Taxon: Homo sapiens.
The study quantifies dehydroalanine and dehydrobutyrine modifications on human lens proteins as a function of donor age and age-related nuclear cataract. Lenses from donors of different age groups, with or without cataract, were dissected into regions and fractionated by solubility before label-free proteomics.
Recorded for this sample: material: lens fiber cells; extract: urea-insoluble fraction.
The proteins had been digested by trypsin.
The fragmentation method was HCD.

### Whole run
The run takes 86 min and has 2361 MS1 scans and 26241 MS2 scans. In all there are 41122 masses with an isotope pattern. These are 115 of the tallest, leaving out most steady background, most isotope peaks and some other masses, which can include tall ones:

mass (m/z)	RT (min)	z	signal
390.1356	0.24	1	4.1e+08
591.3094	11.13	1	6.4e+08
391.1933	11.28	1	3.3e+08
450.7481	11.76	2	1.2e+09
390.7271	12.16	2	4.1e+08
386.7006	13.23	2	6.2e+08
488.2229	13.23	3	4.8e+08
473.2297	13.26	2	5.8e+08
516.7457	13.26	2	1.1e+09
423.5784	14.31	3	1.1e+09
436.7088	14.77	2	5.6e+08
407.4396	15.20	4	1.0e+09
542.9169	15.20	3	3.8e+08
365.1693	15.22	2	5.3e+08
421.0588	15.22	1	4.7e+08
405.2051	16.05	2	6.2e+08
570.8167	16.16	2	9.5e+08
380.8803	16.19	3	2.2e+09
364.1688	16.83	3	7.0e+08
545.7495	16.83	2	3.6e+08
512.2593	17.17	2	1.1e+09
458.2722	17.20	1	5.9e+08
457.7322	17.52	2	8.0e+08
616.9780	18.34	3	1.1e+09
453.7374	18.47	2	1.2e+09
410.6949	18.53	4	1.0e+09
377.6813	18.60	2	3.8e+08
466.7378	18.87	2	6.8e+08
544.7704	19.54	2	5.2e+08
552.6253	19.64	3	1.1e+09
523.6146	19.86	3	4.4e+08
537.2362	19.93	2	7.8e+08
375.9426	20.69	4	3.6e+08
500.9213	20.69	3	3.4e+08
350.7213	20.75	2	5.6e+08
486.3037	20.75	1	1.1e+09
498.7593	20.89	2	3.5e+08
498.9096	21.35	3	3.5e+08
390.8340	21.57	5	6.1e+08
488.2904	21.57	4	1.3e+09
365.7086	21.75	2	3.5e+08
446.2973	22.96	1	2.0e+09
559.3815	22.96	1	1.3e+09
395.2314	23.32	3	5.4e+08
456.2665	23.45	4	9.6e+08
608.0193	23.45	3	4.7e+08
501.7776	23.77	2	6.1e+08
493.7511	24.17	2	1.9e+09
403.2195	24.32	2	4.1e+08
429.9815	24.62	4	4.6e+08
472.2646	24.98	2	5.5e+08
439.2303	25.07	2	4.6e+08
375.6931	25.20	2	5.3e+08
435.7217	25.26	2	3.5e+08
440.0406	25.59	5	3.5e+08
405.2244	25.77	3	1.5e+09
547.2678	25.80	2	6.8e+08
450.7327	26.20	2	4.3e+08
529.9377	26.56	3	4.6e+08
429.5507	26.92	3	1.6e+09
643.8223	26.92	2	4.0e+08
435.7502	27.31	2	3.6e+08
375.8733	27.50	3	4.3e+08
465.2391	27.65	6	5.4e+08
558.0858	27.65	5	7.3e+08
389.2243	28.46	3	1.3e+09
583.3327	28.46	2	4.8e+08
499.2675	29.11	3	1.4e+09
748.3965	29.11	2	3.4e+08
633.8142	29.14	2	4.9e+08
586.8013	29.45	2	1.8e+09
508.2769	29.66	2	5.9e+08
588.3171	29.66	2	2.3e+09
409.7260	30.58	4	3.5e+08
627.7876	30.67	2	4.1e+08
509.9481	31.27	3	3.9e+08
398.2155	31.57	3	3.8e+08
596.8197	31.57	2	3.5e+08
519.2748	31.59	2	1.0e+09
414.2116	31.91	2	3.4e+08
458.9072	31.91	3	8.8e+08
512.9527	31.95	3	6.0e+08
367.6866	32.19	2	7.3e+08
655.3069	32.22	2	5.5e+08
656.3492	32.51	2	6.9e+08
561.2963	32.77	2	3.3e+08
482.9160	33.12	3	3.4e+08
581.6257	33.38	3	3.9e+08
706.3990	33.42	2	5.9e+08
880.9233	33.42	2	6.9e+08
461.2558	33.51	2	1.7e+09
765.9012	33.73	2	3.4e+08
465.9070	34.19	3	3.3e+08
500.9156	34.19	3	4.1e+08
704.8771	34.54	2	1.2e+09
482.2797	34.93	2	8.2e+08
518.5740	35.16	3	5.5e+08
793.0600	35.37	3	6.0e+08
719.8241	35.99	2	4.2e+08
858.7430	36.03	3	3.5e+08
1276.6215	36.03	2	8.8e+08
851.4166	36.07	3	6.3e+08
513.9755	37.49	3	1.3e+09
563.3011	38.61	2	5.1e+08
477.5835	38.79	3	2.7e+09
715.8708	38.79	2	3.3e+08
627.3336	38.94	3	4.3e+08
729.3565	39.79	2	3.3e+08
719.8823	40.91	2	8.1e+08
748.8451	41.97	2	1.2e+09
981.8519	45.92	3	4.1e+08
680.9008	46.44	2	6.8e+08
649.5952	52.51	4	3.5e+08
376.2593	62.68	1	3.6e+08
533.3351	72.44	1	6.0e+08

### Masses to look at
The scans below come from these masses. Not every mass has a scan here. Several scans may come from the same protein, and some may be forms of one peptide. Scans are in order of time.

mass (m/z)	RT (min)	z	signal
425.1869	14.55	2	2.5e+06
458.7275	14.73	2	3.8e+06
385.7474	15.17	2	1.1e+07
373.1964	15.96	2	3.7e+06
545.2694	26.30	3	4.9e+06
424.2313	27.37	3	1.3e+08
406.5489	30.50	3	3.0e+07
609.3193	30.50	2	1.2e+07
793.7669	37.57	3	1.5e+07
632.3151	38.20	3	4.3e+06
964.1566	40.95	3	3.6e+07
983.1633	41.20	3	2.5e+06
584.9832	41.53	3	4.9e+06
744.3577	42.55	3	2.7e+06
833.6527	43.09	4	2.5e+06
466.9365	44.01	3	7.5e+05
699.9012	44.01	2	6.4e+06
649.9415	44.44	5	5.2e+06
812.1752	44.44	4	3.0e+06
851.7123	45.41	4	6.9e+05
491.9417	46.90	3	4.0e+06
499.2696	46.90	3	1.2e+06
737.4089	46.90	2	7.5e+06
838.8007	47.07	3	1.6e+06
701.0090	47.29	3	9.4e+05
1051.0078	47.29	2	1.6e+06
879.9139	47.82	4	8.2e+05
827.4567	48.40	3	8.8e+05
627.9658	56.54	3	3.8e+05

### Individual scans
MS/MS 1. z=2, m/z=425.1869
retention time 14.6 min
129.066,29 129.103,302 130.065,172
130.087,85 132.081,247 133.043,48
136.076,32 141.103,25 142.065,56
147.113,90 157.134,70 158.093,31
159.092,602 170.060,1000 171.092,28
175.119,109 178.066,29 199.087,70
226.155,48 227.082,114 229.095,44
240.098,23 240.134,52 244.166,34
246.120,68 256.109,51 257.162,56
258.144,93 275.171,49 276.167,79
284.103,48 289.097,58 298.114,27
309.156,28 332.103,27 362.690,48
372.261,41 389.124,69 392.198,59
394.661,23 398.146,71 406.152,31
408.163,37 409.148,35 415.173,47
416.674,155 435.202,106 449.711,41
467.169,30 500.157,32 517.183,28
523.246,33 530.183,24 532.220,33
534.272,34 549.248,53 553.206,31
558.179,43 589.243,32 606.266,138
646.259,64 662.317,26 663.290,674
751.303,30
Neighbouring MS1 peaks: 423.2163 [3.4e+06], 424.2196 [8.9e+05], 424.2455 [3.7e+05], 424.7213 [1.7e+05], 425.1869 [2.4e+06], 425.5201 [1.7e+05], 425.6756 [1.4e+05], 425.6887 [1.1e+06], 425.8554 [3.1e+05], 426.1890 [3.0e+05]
Rank 1: WGGNC[+57.0215]QK [almost certain]
Assigned peaks:
mz,ion
129.103,y(1)-H2O
130.087,y(1)-NH3
133.043,imm. C(cam)
147.113,y(1)
159.092,imm. W
229.095,internal-GGN
257.162,y(2)-H2O
258.144,y(2)-NH3
275.171,y(2)
332.103,internal-GNC[+57.0215]
389.124,internal-GGNC[+57.0215]
398.146,b(4)-NH3
415.173,b(4)
416.674,p-NH3++
435.202,y(3)
532.220,y(4)-NH3
549.248,y(4)
558.179,b(5)-NH3
589.243,y(5)-NH3
606.266,y(5)
646.259,y(6)-NH3
663.290,y(6)

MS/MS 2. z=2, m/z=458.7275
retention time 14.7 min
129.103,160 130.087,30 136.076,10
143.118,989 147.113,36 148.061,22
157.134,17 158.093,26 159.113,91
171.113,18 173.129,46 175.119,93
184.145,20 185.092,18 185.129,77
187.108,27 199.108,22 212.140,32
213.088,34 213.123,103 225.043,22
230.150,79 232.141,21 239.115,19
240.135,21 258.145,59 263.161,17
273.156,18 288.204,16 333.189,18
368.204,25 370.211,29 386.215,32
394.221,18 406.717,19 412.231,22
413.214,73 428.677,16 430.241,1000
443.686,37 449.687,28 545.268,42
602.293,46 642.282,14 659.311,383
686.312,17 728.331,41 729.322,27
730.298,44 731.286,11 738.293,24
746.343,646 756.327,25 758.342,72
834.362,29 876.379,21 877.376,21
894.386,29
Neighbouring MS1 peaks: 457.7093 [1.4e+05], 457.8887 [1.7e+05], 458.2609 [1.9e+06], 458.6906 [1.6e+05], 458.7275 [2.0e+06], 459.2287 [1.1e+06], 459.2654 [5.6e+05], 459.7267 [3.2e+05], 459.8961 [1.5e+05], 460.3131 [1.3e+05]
Rank 1: [+57.0215]-ISGGDPTGR [highly likely]
Assigned peaks:
mz,ion
143.118,a(1)
158.093,y(1)-NH3
171.113,b(1)
175.119,y(1)
185.092,internal-DP-CO
199.108,internal-PT
213.088,internal-DP
230.150,a(2)
232.141,y(2)
240.135,b(2)-H2O
258.145,b(2)
333.189,y(3)
412.231,y(4)-H2O
413.214,y(4)-NH3
430.241,y(4)
545.268,y(5)
602.293,y(6)
642.282,y(7)-NH3
659.311,y(7)
728.331,y(8)-H2O
729.322,y(8)-NH3
746.343,y(8)

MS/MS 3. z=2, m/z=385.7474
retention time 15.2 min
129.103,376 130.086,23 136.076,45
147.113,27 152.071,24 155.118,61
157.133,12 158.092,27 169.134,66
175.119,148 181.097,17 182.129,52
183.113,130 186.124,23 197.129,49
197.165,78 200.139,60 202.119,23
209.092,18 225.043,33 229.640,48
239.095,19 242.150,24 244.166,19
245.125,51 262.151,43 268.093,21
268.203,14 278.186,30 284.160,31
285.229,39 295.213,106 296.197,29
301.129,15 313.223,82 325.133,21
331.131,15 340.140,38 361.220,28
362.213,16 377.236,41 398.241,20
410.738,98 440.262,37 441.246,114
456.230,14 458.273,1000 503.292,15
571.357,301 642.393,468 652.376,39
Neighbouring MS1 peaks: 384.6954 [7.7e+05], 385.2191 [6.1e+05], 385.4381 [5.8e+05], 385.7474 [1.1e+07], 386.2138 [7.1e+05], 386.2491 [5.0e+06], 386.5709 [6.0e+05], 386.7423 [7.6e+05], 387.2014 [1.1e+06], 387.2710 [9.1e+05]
Rank 1: KALSPVR [highly likely]
Assigned peaks:
mz,ion
158.092,y(1)-NH3
169.134,internal-PV-CO
175.119,y(1)
182.129,b(2)-H2O
183.113,b(2)-NH3
197.129,internal-PV
200.139,b(2)
229.640,y(4)++
284.160,internal-SPV
285.229,a(3)
295.213,b(3)-H2O
296.197,b(3)-NH3
313.223,b(3)
377.236,p-NH3++
440.262,y(4)-H2O
441.246,y(4)-NH3
458.273,y(4)
571.357,y(5)
642.393,y(6)

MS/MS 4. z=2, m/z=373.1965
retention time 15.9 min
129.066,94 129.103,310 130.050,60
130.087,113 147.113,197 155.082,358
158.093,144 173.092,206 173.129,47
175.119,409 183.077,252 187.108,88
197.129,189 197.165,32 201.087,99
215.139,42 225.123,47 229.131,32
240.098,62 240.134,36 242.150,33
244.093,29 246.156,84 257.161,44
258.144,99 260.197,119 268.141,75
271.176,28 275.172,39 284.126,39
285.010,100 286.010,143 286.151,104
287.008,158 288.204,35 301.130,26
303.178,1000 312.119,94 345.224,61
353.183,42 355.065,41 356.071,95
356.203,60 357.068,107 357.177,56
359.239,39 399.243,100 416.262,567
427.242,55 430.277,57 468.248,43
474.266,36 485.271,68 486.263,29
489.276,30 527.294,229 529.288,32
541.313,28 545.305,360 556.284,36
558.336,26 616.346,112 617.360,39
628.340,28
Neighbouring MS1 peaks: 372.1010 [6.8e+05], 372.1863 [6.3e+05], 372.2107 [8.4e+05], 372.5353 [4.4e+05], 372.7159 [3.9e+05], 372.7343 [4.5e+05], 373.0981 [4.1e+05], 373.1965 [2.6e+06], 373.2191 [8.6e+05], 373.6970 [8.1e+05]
Rank 1: EAELGAR [almost certain]
Assigned peaks:
mz,ion
129.066,internal-GA
158.093,y(1)-NH3
173.092,a(2)
175.119,y(1)
183.077,b(2)-H2O
201.087,b(2)
229.131,y(2)-NH3
242.150,internal-LGA
246.156,y(2)
286.151,y(3)-NH3
303.178,y(3)
312.119,b(3)-H2O
416.262,y(4)
527.294,y(5)-H2O
545.305,y(5)
616.346,y(6)

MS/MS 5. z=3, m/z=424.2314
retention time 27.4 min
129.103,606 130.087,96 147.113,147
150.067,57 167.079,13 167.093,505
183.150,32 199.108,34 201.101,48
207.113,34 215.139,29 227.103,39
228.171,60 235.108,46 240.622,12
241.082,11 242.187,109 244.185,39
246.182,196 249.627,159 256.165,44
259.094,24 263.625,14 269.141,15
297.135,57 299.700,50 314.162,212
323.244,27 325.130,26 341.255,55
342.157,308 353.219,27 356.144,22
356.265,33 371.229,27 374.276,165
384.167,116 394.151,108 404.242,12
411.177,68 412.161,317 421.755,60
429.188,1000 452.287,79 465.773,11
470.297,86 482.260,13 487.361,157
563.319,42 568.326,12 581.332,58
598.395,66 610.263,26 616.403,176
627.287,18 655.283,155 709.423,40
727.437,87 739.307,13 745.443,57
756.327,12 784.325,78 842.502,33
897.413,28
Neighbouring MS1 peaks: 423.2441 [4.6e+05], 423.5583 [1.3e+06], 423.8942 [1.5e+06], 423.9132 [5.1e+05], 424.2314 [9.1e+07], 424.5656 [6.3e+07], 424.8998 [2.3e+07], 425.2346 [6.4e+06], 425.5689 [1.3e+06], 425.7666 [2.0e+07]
Rank 1: unassigned

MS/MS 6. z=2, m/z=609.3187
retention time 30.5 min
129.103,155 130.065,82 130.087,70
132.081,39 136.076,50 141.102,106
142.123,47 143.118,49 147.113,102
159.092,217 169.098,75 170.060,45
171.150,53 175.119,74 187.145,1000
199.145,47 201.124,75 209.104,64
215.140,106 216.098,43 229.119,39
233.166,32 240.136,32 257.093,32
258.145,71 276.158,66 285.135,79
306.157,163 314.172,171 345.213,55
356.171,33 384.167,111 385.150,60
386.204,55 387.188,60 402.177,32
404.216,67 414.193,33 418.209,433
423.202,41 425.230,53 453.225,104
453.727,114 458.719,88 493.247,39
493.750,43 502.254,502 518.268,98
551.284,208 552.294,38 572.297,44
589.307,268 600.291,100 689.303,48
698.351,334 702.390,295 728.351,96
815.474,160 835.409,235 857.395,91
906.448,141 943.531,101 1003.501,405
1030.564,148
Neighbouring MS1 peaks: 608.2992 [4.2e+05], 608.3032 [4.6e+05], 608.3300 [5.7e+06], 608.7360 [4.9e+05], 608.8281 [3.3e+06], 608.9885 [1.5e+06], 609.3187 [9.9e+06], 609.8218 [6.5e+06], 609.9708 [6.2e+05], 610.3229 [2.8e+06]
Rank 1: TIPAHFFQEK [almost certain]
Assigned peaks:
mz,ion
129.103,y(1)-H2O
130.087,y(1)-NH3
141.102,internal-PA-CO
147.113,y(1)
169.098,internal-PA
187.145,a(2)
209.104,internal-AH
215.140,b(2)
258.145,y(2)-H2O
276.158,y(2)
285.135,internal-HF
306.157,internal-PAH
356.171,internal-AHF
386.204,y(3)-H2O
387.188,y(3)-NH3
404.216,y(3)
418.209,y(6)++
423.202,internal-FFQ
453.225,internal-PAHF
453.727,y(7)++
493.247,y(8)-H2O++
493.750,y(8)-H2O++ isotope
502.254,y(8)++
551.284,y(4)
600.291,internal-PAHFF
698.351,y(5)
728.351,internal-PAHFFQ
835.409,y(6)
906.448,y(7)
1003.501,y(8)

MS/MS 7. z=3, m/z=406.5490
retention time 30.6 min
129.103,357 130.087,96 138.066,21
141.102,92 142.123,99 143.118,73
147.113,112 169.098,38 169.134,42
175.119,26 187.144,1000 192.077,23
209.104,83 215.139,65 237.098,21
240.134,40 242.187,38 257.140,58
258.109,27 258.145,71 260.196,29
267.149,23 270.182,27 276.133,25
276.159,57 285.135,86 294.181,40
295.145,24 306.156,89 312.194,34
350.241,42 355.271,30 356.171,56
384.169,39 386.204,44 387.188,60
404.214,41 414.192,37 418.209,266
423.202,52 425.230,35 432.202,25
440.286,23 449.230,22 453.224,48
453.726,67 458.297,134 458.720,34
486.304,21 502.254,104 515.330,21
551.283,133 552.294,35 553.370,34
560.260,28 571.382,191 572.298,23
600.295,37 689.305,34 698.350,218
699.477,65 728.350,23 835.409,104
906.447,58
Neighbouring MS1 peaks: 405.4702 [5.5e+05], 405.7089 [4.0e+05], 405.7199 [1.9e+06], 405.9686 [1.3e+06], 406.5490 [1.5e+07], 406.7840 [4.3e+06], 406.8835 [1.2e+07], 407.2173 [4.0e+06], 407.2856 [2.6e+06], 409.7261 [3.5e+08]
The same neutral mass as scan 6, at another charge and at about the same time. Recurring here: scan 6's y(3), y(4), y(5), y(6), y(6)++, y(7), y(7)++ and y(8)++.
Rank 1: TIPAHFFQEK [almost certain]
Assigned peaks:
mz,ion
129.103,y(1)-H2O
130.087,y(1)-NH3
141.102,internal-PA-CO
147.113,y(1)
169.098,internal-PA
187.144,a(2)
209.104,internal-AH
215.139,b(2)
257.140,internal-HF-CO
258.109,internal-QE
258.145,y(2)-H2O
267.149,internal-FF-CO
276.133,internal-FQ
276.159,y(2)
285.135,internal-HF
294.181,b(3)-H2O
295.145,internal-FF
306.156,internal-PAH
312.194,b(3)
356.171,internal-AHF
386.204,y(3)-H2O
387.188,y(3)-NH3
404.214,y(3)
418.209,y(6)++
423.202,internal-FFQ
432.202,internal-HFF
453.224,internal-PAHF
453.726,y(7)++
502.254,y(8)++
551.283,y(4)
560.260,internal-HFFQ
600.295,internal-PAHFF
698.350,y(5)
728.350,internal-PAHFFQ
835.409,y(6)
906.447,y(7)
Apparently also in the isolation window: LKLPTIK [z=2] - b(2) 242.187, y(2) 260.196, b(3) 355.271, y(4) 458.297, b(5) 553.370, y(5) 571.382, y(6) 699.477

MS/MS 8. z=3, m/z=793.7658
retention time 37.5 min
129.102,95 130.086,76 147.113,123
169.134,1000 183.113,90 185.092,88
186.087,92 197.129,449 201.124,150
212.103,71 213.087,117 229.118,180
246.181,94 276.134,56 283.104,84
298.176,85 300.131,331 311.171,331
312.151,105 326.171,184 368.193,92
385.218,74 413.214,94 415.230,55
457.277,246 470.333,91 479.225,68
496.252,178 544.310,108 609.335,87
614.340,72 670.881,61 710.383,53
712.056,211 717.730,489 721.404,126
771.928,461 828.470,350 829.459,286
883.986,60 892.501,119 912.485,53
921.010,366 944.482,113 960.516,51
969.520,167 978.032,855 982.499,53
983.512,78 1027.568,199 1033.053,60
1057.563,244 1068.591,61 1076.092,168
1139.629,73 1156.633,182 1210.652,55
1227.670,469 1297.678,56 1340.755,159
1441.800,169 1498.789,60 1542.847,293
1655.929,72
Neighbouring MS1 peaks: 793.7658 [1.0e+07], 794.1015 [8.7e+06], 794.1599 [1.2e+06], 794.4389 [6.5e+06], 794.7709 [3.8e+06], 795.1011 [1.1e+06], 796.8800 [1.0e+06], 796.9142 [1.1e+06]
Rank 1: IDPVNGQITTIAVLDRESPNVK [almost certain]
Assigned peaks:
mz,ion
129.102,y(1)-H2O
130.086,y(1)-NH3
147.113,y(1)
169.134,internal-PV-CO
185.092,internal-SP
186.087,internal-GQ
197.129,internal-PV
201.124,a(2)
212.103,internal-PN
213.087,internal-DP
229.118,b(2)
246.181,y(2)
298.176,a(3)
300.131,internal-NGQ
311.171,internal-PVN
326.171,b(3)
368.193,internal-PVNG
385.218,internal-LDR
413.214,internal-NGQI
415.230,y(7)++
457.277,y(4)
496.252,internal-PVNGQ
544.310,y(5)
609.335,internal-PVNGQI
614.340,y(11)++
670.881,y(12)++
717.730,y(20)+++
721.404,y(13)++
771.928,y(14)++
828.470,y(15)++
829.459,y(7)
883.986,y(16)-NH3++
892.501,y(16)++
921.010,y(17)++
944.482,y(8)
969.520,y(18)-NH3++
978.032,y(18)++
1027.568,y(19)++
1057.563,y(9)
1076.092,y(20)++
1156.633,y(10)
1210.652,y(11)-NH3
1227.670,y(11)
1340.755,y(12)
1441.800,y(13)
1542.847,y(14)
1655.929,y(15)

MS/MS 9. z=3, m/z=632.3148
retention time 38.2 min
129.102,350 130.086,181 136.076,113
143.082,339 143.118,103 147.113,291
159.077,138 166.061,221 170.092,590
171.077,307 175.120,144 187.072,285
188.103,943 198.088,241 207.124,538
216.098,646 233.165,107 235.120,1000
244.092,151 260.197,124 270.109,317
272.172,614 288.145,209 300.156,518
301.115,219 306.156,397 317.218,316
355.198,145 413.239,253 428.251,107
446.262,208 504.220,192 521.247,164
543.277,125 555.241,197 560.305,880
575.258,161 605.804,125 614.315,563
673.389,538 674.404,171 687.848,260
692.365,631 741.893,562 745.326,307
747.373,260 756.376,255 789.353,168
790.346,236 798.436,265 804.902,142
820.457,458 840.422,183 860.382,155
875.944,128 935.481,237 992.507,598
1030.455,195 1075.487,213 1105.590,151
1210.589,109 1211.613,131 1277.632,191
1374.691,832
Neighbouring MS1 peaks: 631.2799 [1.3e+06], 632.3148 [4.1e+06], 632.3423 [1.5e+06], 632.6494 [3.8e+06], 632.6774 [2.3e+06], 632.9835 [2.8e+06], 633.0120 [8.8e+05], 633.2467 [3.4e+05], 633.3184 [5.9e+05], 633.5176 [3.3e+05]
Rank 1: [+57.0215]-SAAPHPGDIGDFINEGLK [more likely than not]
Assigned peaks:
mz,ion
129.102,y(1)-H2O
130.086,y(1)-NH3
143.082,internal-AA
147.113,y(1)
159.077,internal-EG-CO
187.072,internal-EG
188.103,a(2)
198.088,b(2)-H2O
207.124,internal-PH-CO
216.098,b(2)
235.120,internal-PH
244.092,internal-NE
260.197,y(2)
270.109,internal-PGD
300.156,internal-EGL
301.115,internal-NEG
306.156,internal-APH
317.218,y(3)
428.251,y(4)-H2O
446.262,y(4)
504.220,internal-PHPGD
521.247,b(5)
543.277,y(5)-NH3
555.241,internal-PGDIGD
560.305,y(5)
673.389,y(6)
687.848,y(13)++
747.373,y(14)-H2O++
756.376,y(14)++
790.346,b(8)
804.902,y(15)++
820.457,y(7)
840.422,y(16)++
875.944,y(17)++
935.481,y(8)
992.507,y(9)
1075.487,b(11)
1105.590,y(10)
1277.632,y(12)
1374.691,y(13)

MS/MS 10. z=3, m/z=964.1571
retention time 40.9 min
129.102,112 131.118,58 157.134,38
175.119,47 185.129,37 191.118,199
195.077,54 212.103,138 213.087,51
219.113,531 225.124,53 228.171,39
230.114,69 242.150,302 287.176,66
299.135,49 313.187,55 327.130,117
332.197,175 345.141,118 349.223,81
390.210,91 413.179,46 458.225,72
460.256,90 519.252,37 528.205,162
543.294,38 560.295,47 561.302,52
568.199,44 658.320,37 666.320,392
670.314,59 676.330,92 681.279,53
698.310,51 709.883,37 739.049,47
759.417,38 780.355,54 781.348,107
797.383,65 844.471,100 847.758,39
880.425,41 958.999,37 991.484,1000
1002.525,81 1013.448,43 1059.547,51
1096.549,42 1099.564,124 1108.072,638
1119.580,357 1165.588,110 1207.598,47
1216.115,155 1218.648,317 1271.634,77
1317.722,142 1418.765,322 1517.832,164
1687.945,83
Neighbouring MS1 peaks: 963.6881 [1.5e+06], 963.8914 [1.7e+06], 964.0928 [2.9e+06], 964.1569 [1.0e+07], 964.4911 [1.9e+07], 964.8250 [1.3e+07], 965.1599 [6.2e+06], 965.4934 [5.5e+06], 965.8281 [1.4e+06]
Rank 1: FAIQTDPNSNDGLVTVVKPIDFETNR [almost certain]
Assigned peaks:
mz,ion
157.134,internal-AI-CO
175.119,y(1)
185.129,internal-AI
191.118,a(2)
212.103,internal-PN
213.087,internal-DP
219.113,b(2)
228.171,internal-VK
230.114,internal-QT
242.150,internal-IQ
299.135,internal-PNS
313.187,internal-AIQ
327.130,internal-DPN
332.197,b(3)
345.141,internal-QTD
390.210,y(3)
413.179,internal-PNSN
458.225,internal-IQTD
460.256,b(4)
519.252,y(4)
528.205,internal-PNSND
543.294,b(5)-H2O
560.295,y(9)++
561.302,b(5)
658.320,b(6)-H2O
666.320,y(5)
676.330,b(6)
709.883,y(12)++
759.417,y(13)++
781.348,y(6)
844.471,y(15)++
958.999,y(17)++
991.484,y(8)
1002.525,y(18)++
1059.547,y(19)++
1099.564,y(20)-NH3++
1108.072,y(20)++
1119.580,y(9)
1165.588,y(21)++
1207.598,y(22)-NH3++
1216.115,y(22)++
1218.648,y(10)
1271.634,y(23)-NH3++
1317.722,y(11)
1418.765,y(12)
1517.832,y(13)
1687.945,y(15)

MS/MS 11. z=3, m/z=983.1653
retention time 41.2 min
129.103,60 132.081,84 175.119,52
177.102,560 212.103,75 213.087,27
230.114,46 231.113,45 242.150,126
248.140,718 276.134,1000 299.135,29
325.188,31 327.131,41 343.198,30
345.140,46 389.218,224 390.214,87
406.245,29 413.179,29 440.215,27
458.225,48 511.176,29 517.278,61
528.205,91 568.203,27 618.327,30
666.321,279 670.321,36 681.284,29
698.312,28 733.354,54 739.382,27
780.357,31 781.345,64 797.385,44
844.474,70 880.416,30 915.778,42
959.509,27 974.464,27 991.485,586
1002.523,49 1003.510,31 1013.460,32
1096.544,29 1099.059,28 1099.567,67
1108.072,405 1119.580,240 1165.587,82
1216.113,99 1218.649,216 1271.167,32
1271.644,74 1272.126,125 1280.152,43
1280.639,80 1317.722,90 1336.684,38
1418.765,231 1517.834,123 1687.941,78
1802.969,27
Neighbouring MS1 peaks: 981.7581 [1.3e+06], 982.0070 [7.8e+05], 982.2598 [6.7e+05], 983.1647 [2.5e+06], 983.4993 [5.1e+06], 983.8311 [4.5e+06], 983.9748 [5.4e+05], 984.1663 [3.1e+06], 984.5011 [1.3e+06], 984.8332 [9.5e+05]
Compared with scan 10, this peptide measures about 57.02 Da heavier. The peaks in common include scan 10's y(12), y(13), y(15), y(15)++, y(18)++, y(20)++, y(21)++ and y(22)++. Moved by the same mass: that scan's b(2) to 276.134, b(3) to 389.218, b(4) to 517.278, b(5) to 618.327, b(6) to 733.354.
Rank 1: [+57.0215]-FAIQTDPNSNDGLVTVVKPIDFETNR [more likely than not]
Assigned peaks:
mz,ion
175.119,y(1)
177.102,a(1)
212.103,internal-PN
213.087,internal-DP
230.114,internal-QT
242.150,internal-IQ
248.140,a(2)
276.134,b(2)
299.135,internal-PNS
325.188,internal-IQT-H2O
327.131,internal-DPN
343.198,internal-IQT
345.140,internal-QTD
389.218,b(3)
390.214,y(3)
413.179,internal-PNSN
458.225,internal-IQTD
517.278,b(4)
528.205,internal-PNSND
618.327,b(5)
666.321,y(5)
733.354,b(6)
781.345,y(6)
844.474,y(15)++
974.464,y(8)-NH3
991.485,y(8)
1002.523,y(18)++
1099.059,y(20)-H2O++
1099.567,y(20)-NH3++
1108.072,y(20)++
1119.580,y(9)
1165.587,y(21)++
1216.113,y(22)++
1218.649,y(10)
1317.722,y(11)
1336.684,y(24)++
1418.765,y(12)
1517.834,y(13)
1687.941,y(15)
1802.969,y(16)

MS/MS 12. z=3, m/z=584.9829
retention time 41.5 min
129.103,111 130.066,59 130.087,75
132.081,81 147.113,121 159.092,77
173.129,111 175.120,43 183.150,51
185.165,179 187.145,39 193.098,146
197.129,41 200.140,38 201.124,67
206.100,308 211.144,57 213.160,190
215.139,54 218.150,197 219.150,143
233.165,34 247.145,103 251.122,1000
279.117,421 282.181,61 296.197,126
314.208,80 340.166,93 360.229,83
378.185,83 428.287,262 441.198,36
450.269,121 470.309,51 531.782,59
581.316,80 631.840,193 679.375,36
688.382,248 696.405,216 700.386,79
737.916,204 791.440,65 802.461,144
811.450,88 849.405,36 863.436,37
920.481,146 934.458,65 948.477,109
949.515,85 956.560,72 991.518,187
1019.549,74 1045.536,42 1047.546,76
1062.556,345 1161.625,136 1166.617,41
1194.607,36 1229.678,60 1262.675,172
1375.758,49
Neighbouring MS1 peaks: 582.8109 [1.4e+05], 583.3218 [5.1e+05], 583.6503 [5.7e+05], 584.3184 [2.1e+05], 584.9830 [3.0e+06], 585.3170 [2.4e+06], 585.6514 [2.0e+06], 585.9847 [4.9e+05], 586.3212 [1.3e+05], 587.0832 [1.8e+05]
Rank 1: MFVLTVAAENQVPLAK + a sodium ion in place of a proton (+21.982 Da) (site open) [highly likely]
Assigned peaks:
mz,ion
129.103,y(1)-H2O
130.087,y(1)-NH3
147.113,y(1)
183.150,internal-PL-CO
185.165,internal-VL-CO
187.145,internal-LT-CO
197.129,internal-VP
200.140,y(2)-H2O
201.124,y(2)-NH3
211.144,internal-PL
213.160,internal-VL
215.139,internal-LT
218.150,y(2)
219.150,internal-FV-CO
247.145,internal-FV
251.122,a(2)
279.117,b(2)
282.181,internal-PLA
314.208,y(3)-NH3
360.229,internal-FVL
378.185,b(3)
428.287,y(4)
531.782,y(10)++
581.316,y(11)++
631.840,y(12)++
679.375,y(13)-H2O++
688.382,y(13)++
737.916,y(14)++
811.450,y(15)++
920.481,y(8)
991.518,y(9)
1045.536,y(10)-NH3
1062.556,y(10)
1161.625,y(11)
1262.675,y(12)
1375.758,y(13)

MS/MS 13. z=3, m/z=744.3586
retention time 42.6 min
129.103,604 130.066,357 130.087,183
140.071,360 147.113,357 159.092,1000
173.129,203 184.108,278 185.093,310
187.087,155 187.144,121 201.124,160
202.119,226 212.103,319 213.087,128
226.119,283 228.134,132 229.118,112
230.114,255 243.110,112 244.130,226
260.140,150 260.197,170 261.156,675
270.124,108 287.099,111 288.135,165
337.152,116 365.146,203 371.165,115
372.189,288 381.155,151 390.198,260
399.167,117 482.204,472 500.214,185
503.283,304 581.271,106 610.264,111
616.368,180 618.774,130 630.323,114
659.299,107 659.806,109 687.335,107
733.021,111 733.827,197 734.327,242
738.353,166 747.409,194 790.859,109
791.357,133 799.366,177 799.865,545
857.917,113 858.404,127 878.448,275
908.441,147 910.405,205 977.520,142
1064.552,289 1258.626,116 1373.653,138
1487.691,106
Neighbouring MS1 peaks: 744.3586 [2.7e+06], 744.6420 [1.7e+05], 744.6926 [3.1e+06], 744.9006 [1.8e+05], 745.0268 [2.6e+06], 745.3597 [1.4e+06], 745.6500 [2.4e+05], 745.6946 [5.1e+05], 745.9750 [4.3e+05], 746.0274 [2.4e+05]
Rank 1: QTWTVQNN[+0.9840]GHSVMMLLENK [almost certain]
Assigned peaks:
mz,ion
129.103,y(1)-H2O
130.087,y(1)-NH3
147.113,y(1)
159.092,imm. W
173.129,internal-TV-CO
187.087,y(3)-NH3++
201.124,internal-TV
202.119,a(2)
212.103,b(2)-H2O
213.087,b(2)-NH3
228.134,internal-VQ
230.114,b(2)
243.110,internal-QN
244.130,y(2)-NH3
260.140,internal-TW-CO
261.156,y(2)
270.124,internal-TW-H2O
287.099,internal-NN[+0.9840]G
288.135,internal-TW
372.189,y(3)-H2O
390.198,y(3)
399.167,b(3)-NH3
500.214,b(4)-NH3
503.283,y(4)
616.368,y(5)
618.774,b(11)-H2O++
687.335,y(12)++
733.827,b(13)-H2O++
734.327,b(13)-NH3++
738.353,p-H2O+++
747.409,y(6)
799.865,y(14)-NH3++
857.917,y(15)++
858.404,b(7)
878.448,y(7)
908.441,y(16)++
977.520,y(8)
1064.552,y(9)
1258.626,y(11)
1373.653,y(12)
1487.691,y(13)

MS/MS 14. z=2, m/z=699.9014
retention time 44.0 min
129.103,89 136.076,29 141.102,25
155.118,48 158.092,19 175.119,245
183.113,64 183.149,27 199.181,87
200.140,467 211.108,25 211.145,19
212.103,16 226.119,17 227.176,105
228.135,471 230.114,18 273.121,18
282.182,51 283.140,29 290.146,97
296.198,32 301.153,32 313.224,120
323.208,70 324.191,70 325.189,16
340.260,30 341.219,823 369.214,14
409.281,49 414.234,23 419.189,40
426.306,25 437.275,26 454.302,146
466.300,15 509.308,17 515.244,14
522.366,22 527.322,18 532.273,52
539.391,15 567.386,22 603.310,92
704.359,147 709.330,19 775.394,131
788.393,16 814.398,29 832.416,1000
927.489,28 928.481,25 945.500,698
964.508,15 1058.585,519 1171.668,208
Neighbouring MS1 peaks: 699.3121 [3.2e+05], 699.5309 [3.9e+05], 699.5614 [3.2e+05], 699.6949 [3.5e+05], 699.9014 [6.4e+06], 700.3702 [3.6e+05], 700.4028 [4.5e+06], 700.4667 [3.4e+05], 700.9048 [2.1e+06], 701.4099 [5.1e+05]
Rank 1: NLLLLGATAIEDR [almost certain]
Assigned peaks:
mz,ion
158.092,y(1)-NH3
175.119,y(1)
199.181,internal-LL-CO
200.140,a(2)
211.108,b(2)-NH3
212.103,internal-GAT-H2O
227.176,internal-LL
228.135,b(2)
230.114,internal-GAT
273.121,y(2)-NH3
290.146,y(2)
301.153,internal-GATA
313.224,a(3)
323.208,b(3)-H2O
324.191,b(3)-NH3
340.260,internal-LLL
341.219,b(3)
419.189,y(3)
426.306,a(4)
437.275,b(4)-NH3
454.302,b(4)
515.244,y(4)-NH3
532.273,y(4)
539.391,a(5)
567.386,b(5)
603.310,y(5)
704.359,y(6)
775.394,y(7)
814.398,y(8)-H2O
832.416,y(8)
927.489,y(9)-H2O
928.481,y(9)-NH3
945.500,y(9)
1058.585,y(10)
1171.668,y(11)

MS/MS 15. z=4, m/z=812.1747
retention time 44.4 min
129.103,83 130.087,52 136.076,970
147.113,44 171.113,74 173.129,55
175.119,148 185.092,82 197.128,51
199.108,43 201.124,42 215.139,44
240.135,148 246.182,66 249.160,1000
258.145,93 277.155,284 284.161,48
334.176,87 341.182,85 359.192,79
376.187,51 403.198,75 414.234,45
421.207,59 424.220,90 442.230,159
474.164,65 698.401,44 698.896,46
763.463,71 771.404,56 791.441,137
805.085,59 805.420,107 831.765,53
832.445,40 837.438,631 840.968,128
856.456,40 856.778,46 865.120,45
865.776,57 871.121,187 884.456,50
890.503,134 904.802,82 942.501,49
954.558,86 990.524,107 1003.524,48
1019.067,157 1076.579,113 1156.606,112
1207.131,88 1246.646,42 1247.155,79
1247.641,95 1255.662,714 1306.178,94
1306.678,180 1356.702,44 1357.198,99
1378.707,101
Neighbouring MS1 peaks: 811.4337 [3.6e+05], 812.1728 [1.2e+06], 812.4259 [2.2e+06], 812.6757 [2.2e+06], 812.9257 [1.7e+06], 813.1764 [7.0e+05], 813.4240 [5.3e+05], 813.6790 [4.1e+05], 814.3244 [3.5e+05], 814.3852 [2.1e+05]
Rank 1: YLGSLTTPTC[+57.0215]DEKVVWTVFREPIQLHR [almost certain]
Assigned peaks:
mz,ion
136.076,imm. Y
171.113,internal-LG
173.129,internal-SL-CO
175.119,y(1)
197.128,internal-LT-H2O
199.108,internal-TP
201.124,internal-SL
215.139,internal-LT
240.135,internal-EK-H2O
249.160,a(2)
258.145,internal-EK
277.155,b(2)
334.176,b(3)
359.192,internal-GSLT
403.198,b(4)-H2O
421.207,b(4)
474.164,internal-PTC[+57.0215]D
698.401,y(11)++
763.463,y(6)
771.404,y(18)+++
791.441,y(12)++
805.085,y(19)+++
805.420,y(19)+++ isotope
832.445,y(13)-NH3++
837.438,y(20)+++
840.968,y(13)++
871.121,y(21)+++
890.503,y(14)++
904.802,y(22)+++
942.501,y(23)+++
954.558,y(15)++
990.524,y(25)+++
1019.067,y(16)++
1076.579,y(17)++
1156.606,y(18)++
1207.131,y(19)++
1246.646,y(20)-H2O++
1247.155,y(20)-NH3++
1255.662,y(20)++
1306.178,y(21)++
1306.678,y(21)++ isotope
1356.702,y(22)++
1357.198,y(22)++ isotope

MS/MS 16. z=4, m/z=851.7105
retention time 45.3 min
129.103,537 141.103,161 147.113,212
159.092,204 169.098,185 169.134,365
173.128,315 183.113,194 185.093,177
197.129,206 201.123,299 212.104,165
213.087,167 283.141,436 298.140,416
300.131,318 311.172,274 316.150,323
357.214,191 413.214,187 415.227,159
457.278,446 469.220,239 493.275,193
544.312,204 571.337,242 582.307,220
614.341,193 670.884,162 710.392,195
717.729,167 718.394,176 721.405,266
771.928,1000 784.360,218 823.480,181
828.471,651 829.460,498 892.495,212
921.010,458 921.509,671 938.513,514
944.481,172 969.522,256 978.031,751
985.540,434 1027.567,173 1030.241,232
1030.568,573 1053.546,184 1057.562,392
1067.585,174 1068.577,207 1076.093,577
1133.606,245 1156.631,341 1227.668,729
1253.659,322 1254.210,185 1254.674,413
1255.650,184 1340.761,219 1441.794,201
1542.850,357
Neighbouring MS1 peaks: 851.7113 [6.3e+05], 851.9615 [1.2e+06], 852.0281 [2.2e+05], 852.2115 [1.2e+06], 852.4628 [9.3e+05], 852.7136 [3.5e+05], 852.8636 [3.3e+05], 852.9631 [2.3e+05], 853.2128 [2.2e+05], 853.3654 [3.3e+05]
Compared with scan 8, the neutral mass is about 1024.54 Da heavier. Shared peaks include scan 8's y(14)++, y(15)++, y(16)++, y(17)++, y(18)++, y(19)++, y(20)++ and y(20)+++. Moved by the same mass: scan 8's b(2) to 1253.659 (b(11) here).
Rank 1: LSDPANWLKIDPVNGQITTIAVLDRESPNVK [almost certain]
Assigned peaks:
mz,ion
129.103,y(1)-H2O
141.103,internal-PA-CO
147.113,y(1)
159.092,imm. W
169.098,internal-PA
169.134,internal-PV-CO
173.128,a(2)
183.113,b(2)-H2O
185.093,internal-SP
197.129,internal-PV
201.123,b(2)
212.104,internal-PN
213.087,internal-DP
283.141,internal-PAN
298.140,b(3)-H2O
300.131,internal-NGQ
311.172,internal-PVN
316.150,b(3)
357.214,internal-KID
413.214,internal-NGQI
415.227,y(7)++
457.278,y(4)
469.220,internal-PANW
544.312,y(5)
582.307,internal-PANWL
614.341,y(11)++
670.884,y(12)++
717.729,y(20)+++
721.405,y(13)++
771.928,y(14)++
784.360,b(7)
828.471,y(15)++
829.460,y(7)
892.495,y(16)++
921.010,y(17)++
921.509,y(17)++ isotope
944.481,y(8)
969.522,y(18)-NH3++
978.031,y(18)++
1027.567,y(19)++
1030.241,y(28)+++
1030.568,y(28)+++ isotope
1053.546,b(29)+++
1057.562,y(9)
1067.585,y(20)-NH3++
1068.577,y(29)+++
1076.093,y(20)++
1133.606,y(21)++
1156.631,y(10)
1227.668,y(11)
1253.659,b(11)
1254.210,y(23)++
1340.761,y(12)
1441.794,y(13)
1542.850,y(14)

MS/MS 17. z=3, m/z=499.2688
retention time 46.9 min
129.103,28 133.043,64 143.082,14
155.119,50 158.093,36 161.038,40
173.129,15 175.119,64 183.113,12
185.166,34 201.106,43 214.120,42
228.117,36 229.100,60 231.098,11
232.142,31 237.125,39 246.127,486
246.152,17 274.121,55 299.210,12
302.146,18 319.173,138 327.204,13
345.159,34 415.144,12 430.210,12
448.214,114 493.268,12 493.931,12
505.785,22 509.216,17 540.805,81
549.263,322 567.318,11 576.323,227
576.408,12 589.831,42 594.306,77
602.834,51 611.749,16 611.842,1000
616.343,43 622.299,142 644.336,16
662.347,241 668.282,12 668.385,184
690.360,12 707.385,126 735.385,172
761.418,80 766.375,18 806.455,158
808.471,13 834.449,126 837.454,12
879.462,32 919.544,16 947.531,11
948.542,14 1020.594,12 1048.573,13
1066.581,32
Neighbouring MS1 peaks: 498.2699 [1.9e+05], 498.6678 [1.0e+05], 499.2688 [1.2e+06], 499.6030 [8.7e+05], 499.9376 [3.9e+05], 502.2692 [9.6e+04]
Rank 1: no reliable match

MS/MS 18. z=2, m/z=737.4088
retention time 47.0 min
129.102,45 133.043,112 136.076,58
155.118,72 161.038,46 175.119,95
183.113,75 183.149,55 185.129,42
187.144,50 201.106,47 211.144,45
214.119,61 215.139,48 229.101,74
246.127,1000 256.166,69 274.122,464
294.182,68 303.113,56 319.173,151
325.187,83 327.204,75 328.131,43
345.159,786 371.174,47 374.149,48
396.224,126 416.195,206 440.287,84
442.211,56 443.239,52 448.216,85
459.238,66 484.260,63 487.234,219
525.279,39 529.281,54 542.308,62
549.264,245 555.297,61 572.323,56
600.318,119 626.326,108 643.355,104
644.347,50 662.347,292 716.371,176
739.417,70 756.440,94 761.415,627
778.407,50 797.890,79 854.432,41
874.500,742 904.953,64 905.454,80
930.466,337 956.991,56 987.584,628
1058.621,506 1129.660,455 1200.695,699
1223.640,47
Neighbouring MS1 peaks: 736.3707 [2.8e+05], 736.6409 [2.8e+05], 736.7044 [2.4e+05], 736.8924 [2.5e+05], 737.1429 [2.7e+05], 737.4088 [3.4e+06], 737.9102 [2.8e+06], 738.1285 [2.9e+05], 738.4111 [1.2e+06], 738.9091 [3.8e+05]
Rank 1: C[+57.0215]LAAALIVLTESGR [almost certain]
Assigned peaks:
mz,ion
133.043,a(1)
175.119,y(1)
185.129,internal-LA
187.144,internal-LT-CO
214.119,internal-AAA
215.139,internal-LT
246.127,a(2)
256.166,internal-LAA
274.122,b(2)
319.173,y(3)
327.204,internal-LAAA
345.159,b(3)
416.195,b(4)
448.216,y(4)
459.238,a(5)
487.234,b(5)
549.264,y(5)
572.323,a(6)
600.318,b(6)
662.347,y(6)
761.415,y(7)
874.500,y(8)
987.584,y(9)
1058.621,y(10)
1129.660,y(11)
1200.695,y(12)

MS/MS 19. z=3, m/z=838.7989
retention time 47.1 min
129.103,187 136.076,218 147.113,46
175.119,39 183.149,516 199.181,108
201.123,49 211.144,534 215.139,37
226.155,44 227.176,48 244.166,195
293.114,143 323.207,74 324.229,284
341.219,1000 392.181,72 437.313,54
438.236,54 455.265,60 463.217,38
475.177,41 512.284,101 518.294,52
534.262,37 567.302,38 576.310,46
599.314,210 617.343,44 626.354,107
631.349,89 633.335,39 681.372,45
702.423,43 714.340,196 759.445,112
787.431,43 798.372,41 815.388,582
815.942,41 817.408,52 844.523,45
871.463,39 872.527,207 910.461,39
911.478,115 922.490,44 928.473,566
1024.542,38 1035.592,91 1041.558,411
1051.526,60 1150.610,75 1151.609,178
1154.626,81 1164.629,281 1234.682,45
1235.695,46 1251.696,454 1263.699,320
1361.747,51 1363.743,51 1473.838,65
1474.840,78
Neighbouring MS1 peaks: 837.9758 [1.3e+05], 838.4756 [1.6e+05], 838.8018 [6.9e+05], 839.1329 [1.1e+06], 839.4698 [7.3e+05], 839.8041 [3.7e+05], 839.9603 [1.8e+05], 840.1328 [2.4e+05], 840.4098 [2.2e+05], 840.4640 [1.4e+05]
Rank 1: IKFLEAGIYEVPIIITDSGNPPK [almost certain]
Assigned peaks:
mz,ion
129.103,y(1)-H2O
136.076,imm. Y
147.113,y(1)
183.149,internal-PI-CO
199.181,internal-II-CO
211.144,internal-PI
215.139,internal-IT
226.155,y(2)-H2O
227.176,internal-II
244.166,y(2)
293.114,internal-YE
323.207,y(3)-H2O
324.229,internal-PII
341.219,y(3)
392.181,internal-YEV
437.313,internal-PIII
438.236,y(4)-NH3
455.265,y(4)
463.217,internal-GIYE
512.284,y(5)
518.294,b(9)++
599.314,y(6)
617.343,y(12)-H2O++
626.354,y(12)++
702.423,b(6)
714.340,y(7)
759.445,b(7)
798.372,y(8)-NH3
815.388,y(8)
872.527,b(8)
910.461,y(9)-H2O
928.473,y(9)
1024.542,y(10)-NH3
1035.592,b(9)
1041.558,y(10)
1154.626,y(11)
1164.629,b(10)
1234.682,y(12)-NH3
1235.695,y(12)-NH3 isotope
1251.696,y(12)
1263.699,b(11)
1473.838,b(13)
1474.840,b(13) isotope

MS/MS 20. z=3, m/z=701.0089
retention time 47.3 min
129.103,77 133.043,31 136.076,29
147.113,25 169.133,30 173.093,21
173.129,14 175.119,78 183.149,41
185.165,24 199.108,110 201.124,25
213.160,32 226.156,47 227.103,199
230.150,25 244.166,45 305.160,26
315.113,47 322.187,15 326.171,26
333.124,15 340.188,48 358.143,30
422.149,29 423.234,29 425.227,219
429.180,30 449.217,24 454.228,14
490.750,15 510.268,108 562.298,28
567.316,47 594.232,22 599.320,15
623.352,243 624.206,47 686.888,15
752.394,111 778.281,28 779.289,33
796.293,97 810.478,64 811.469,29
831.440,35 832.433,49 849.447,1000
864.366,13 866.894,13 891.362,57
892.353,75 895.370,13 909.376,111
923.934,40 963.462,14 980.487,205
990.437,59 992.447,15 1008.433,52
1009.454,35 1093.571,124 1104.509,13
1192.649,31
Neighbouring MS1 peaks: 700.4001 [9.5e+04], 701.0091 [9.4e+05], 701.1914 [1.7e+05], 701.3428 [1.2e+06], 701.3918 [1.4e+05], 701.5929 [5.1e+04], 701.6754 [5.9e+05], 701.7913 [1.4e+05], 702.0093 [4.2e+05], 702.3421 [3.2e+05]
Rank 1: ATC[+57.0215]FNSDIVLMPELSTFR [almost certain]
Assigned peaks:
mz,ion
133.043,imm. C(cam)
173.093,b(2)
173.129,internal-LS-CO
175.119,y(1)
185.165,internal-IV-CO
199.108,internal-PE-CO
201.124,internal-LS
213.160,internal-IV
227.103,internal-PE
305.160,y(2)-NH3
315.113,b(3)-H2O
322.187,y(2)
333.124,b(3)
340.188,internal-PEL
358.143,internal-MPE
422.149,internal-C[+57.0215]FN
423.234,y(3)
425.227,y(7)++
490.750,y(8)++
510.268,y(4)
594.232,b(5)
623.352,y(5)
752.394,y(6)
778.281,b(7)-H2O
796.293,b(7)
831.440,y(7)-H2O
849.447,y(7)
891.362,b(8)-H2O
892.353,b(8)-NH3
909.376,b(8)
963.462,y(8)-NH3
980.487,y(8)
990.437,b(9)-H2O
1093.571,y(9)
1104.509,b(10)-NH3
1192.649,y(10)

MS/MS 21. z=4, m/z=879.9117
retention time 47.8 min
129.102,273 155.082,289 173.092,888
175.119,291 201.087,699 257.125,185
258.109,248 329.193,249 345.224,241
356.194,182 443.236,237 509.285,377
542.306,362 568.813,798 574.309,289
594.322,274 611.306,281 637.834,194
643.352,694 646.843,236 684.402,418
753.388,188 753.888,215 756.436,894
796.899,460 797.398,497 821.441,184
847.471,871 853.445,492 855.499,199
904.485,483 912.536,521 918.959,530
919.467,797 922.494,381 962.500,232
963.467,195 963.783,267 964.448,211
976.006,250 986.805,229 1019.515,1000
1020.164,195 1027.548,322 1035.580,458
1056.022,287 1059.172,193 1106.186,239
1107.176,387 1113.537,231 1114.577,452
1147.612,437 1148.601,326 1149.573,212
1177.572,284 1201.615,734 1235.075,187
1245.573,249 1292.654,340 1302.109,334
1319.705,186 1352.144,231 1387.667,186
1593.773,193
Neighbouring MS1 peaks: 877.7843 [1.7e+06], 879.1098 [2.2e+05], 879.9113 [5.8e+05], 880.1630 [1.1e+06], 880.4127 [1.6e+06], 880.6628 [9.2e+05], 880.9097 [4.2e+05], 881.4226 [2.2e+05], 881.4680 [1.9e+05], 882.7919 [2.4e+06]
Rank 1: AEGSDVANAVLDGADC[+57.0215]IMLSGETAKGDYPLEAVR with a sodium ion in place of a proton (+21.982 Da); the site is not settled [highly likely]
Assigned peaks:
mz,ion
173.092,a(2)
175.119,y(1)
201.087,b(2)
257.125,internal-ANA
258.109,b(3)
345.224,y(3)
356.194,internal-VANA
574.309,y(10)++
684.402,y(6)
753.388,y(14)++
753.888,y(14)++ isotope
796.899,y(15)++
797.398,y(15)++ isotope
847.471,y(7)
853.445,y(16)++
918.959,y(17)++
919.467,y(17)++ isotope
962.500,y(8)
986.805,y(28)+++
1019.515,y(9)
1106.186,y(32)+++
1147.612,y(10)
1201.615,y(11)-NH3
1245.573,y(23)++
1302.109,y(24)++
1319.705,y(12)

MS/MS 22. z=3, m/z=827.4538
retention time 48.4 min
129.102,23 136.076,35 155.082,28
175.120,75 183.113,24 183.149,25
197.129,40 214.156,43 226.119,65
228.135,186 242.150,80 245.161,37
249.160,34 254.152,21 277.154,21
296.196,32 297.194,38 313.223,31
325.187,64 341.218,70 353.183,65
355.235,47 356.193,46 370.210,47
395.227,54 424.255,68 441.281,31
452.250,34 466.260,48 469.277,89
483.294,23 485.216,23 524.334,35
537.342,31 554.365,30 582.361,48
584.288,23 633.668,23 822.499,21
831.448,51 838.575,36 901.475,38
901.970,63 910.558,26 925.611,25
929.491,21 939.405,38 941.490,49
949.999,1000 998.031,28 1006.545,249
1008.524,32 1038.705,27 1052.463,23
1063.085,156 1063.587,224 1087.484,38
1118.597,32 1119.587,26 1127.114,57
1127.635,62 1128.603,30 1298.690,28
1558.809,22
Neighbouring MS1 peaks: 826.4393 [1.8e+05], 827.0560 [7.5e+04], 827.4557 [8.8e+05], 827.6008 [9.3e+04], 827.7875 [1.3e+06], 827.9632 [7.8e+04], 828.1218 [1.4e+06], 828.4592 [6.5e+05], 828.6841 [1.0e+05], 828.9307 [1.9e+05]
Rank 1: GAVQLLPGAVC[+57.0215]VFEEAQGLPLRR [highly likely]
Assigned peaks:
mz,ion
155.082,internal-PG
175.120,y(1)
214.156,internal-QL-CO
226.119,internal-PGA
228.135,b(3)
242.150,internal-QL
325.187,internal-PGAV
341.218,internal-VQL
355.235,internal-QLL
356.193,b(4)
370.210,internal-AQGL
441.281,a(5)
452.250,b(5)-NH3
469.277,b(5)
485.216,internal-PGAVC[+57.0215]
524.334,y(4)-NH3
554.365,a(6)
582.361,b(6)
584.288,internal-PGAVC[+57.0215]V
822.499,y(7)-NH3
901.475,y(16)++
901.970,y(16)++ isotope
910.558,y(8)
941.490,y(17)-NH3++
949.999,y(17)++
998.031,y(18)-NH3++
1006.545,y(18)++
1063.085,y(19)++
1063.587,y(19)++ isotope
1118.597,y(20)-NH3++
1127.114,y(20)++
1298.690,y(11)-NH3

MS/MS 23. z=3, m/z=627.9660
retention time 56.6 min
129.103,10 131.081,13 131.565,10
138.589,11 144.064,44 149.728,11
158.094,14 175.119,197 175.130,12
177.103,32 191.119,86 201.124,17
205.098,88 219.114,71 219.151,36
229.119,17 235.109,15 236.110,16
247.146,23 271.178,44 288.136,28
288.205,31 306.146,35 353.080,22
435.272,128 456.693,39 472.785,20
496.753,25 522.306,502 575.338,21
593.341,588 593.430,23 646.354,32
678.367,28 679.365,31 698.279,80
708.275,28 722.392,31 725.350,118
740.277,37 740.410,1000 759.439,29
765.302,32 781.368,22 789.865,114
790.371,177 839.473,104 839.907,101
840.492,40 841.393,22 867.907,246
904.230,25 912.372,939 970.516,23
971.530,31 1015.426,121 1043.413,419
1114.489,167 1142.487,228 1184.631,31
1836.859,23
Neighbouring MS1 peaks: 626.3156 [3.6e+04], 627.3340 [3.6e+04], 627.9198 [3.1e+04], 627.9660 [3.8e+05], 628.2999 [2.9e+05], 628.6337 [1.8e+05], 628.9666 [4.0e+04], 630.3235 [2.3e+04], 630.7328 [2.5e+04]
Rank 1: FGVEQDVDMVFASFIR with a sodium ion in place of a proton (+21.982 Da) (unlocalised) [highly likely]
Assigned peaks:
mz,ion
158.094,y(1)-NH3
175.119,y(1)
177.103,a(2)
191.119,internal-FA-CO
201.124,internal-VE-CO
205.098,b(2)
219.114,internal-FA
219.151,internal-VF-CO
229.119,internal-VE
235.109,internal-SF
247.146,internal-VF
271.178,y(2)-NH3
288.136,internal-FAS-H2O
288.205,y(2)
306.146,internal-FAS
435.272,y(3)
522.306,y(4)
575.338,y(5)-H2O
593.341,y(5)
698.279,b(6)
722.392,y(6)-H2O
725.350,y(12)++
740.410,y(6)
789.865,y(13)++
790.371,y(13)++ isotope
839.473,y(7)
867.907,y(15)++
912.372,b(8)
970.516,y(8)
1043.413,b(9)
1114.489,a(10)
1142.487,b(10)
1184.631,y(10)

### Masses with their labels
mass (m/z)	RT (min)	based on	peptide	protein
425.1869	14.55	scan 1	WGGNC[+57.0215]QK	CA4
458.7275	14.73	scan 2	[+57.0215]-ISGGDPTGR	CDH2
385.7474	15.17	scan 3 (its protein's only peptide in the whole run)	KALSPVR	ID3 (rests on one peptide)
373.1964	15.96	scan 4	EAELGAR	PABPC1 (or a close relative)
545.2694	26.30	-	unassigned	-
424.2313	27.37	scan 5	unassigned	-
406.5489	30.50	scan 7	TIPAHFFQEK	LGSN
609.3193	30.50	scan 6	TIPAHFFQEK	LGSN
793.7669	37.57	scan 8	IDPVNGQITTIAVLDRESPNVK	CDH2
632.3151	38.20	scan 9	[+57.0215]-SAAPHPGDIGDFINEGLK (uncertain)	CDH2, if the peptide is right
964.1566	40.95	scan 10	FAIQTDPNSNDGLVTVVKPIDFETNR	CDH2
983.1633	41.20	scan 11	[+57.0215]-FAIQTDPNSNDGLVTVVKPIDFETNR (uncertain)	CDH2, if the peptide is right
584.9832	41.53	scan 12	MFVLTVAAENQVPLAK with a sodium ion in place of a proton (+21.982 Da); the site is not settled	CDH2
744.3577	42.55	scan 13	QTWTVQNN[+0.9840]GHSVMMLLENK	CA4
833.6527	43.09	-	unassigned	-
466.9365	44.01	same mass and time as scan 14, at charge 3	NLLLLGATAIEDR	ATP8A2
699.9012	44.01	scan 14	NLLLLGATAIEDR	ATP8A2
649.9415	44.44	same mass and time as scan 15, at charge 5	YLGSLTTPTC[+57.0215]DEKVVWTVFREPIQLHR	CA4
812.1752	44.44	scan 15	YLGSLTTPTC[+57.0215]DEKVVWTVFREPIQLHR	CA4
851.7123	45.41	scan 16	LSDPANWLKIDPVNGQITTIAVLDRESPNVK	CDH2
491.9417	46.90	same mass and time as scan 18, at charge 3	C[+57.0215]LAAALIVLTESGR	a variant or close relative of PKM
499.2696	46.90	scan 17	unassigned	-
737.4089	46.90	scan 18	C[+57.0215]LAAALIVLTESGR	a variant or close relative of PKM
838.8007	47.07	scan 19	IKFLEAGIYEVPIIITDSGNPPK	CDH2
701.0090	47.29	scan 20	ATC[+57.0215]FNSDIVLMPELSTFR	LGSN
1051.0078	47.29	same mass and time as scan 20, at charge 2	ATC[+57.0215]FNSDIVLMPELSTFR	LGSN
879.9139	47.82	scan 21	AEGSDVANAVLDGADC[+57.0215]IMLSGETAKGDYPLEAVR + a sodium ion in place of a proton (+21.982 Da) (site open)	PKM
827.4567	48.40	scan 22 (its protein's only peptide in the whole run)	GAVQLLPGAVC[+57.0215]VFEEAQGLPLRR	AOC2 (rests on one peptide)
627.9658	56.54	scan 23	FGVEQDVDMVFASFIR and a sodium ion in place of a proton (+21.982 Da), position not fixed by the fragments	PKM

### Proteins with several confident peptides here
- Scans 1, 13 and 15: 3 peptides of Carbonic anhydrase 4 (CA4, P22748). These scans cover residues 42-48, 79-97 and 220-246 of its 312 residues.
- Scans 2, 8, 10, 12, 16 and 19: 6 peptides of Cadherin-2 (CDH2, P19022). These scans cover residues 422-472, 537-567 and 668-690 of its 906 residues. Scans 9 and 11 may belong here too.
- Scans 6, 7 and 20: 2 peptides of Lengsin (LGSN, Q5TDP6). These scans cover residues 103-112 and 140-157 of its 509 residues.
- Scans 18, 21 and 23: 3 peptides of Pyruvate kinase PKM (PKM, P14618) or of its close relatives.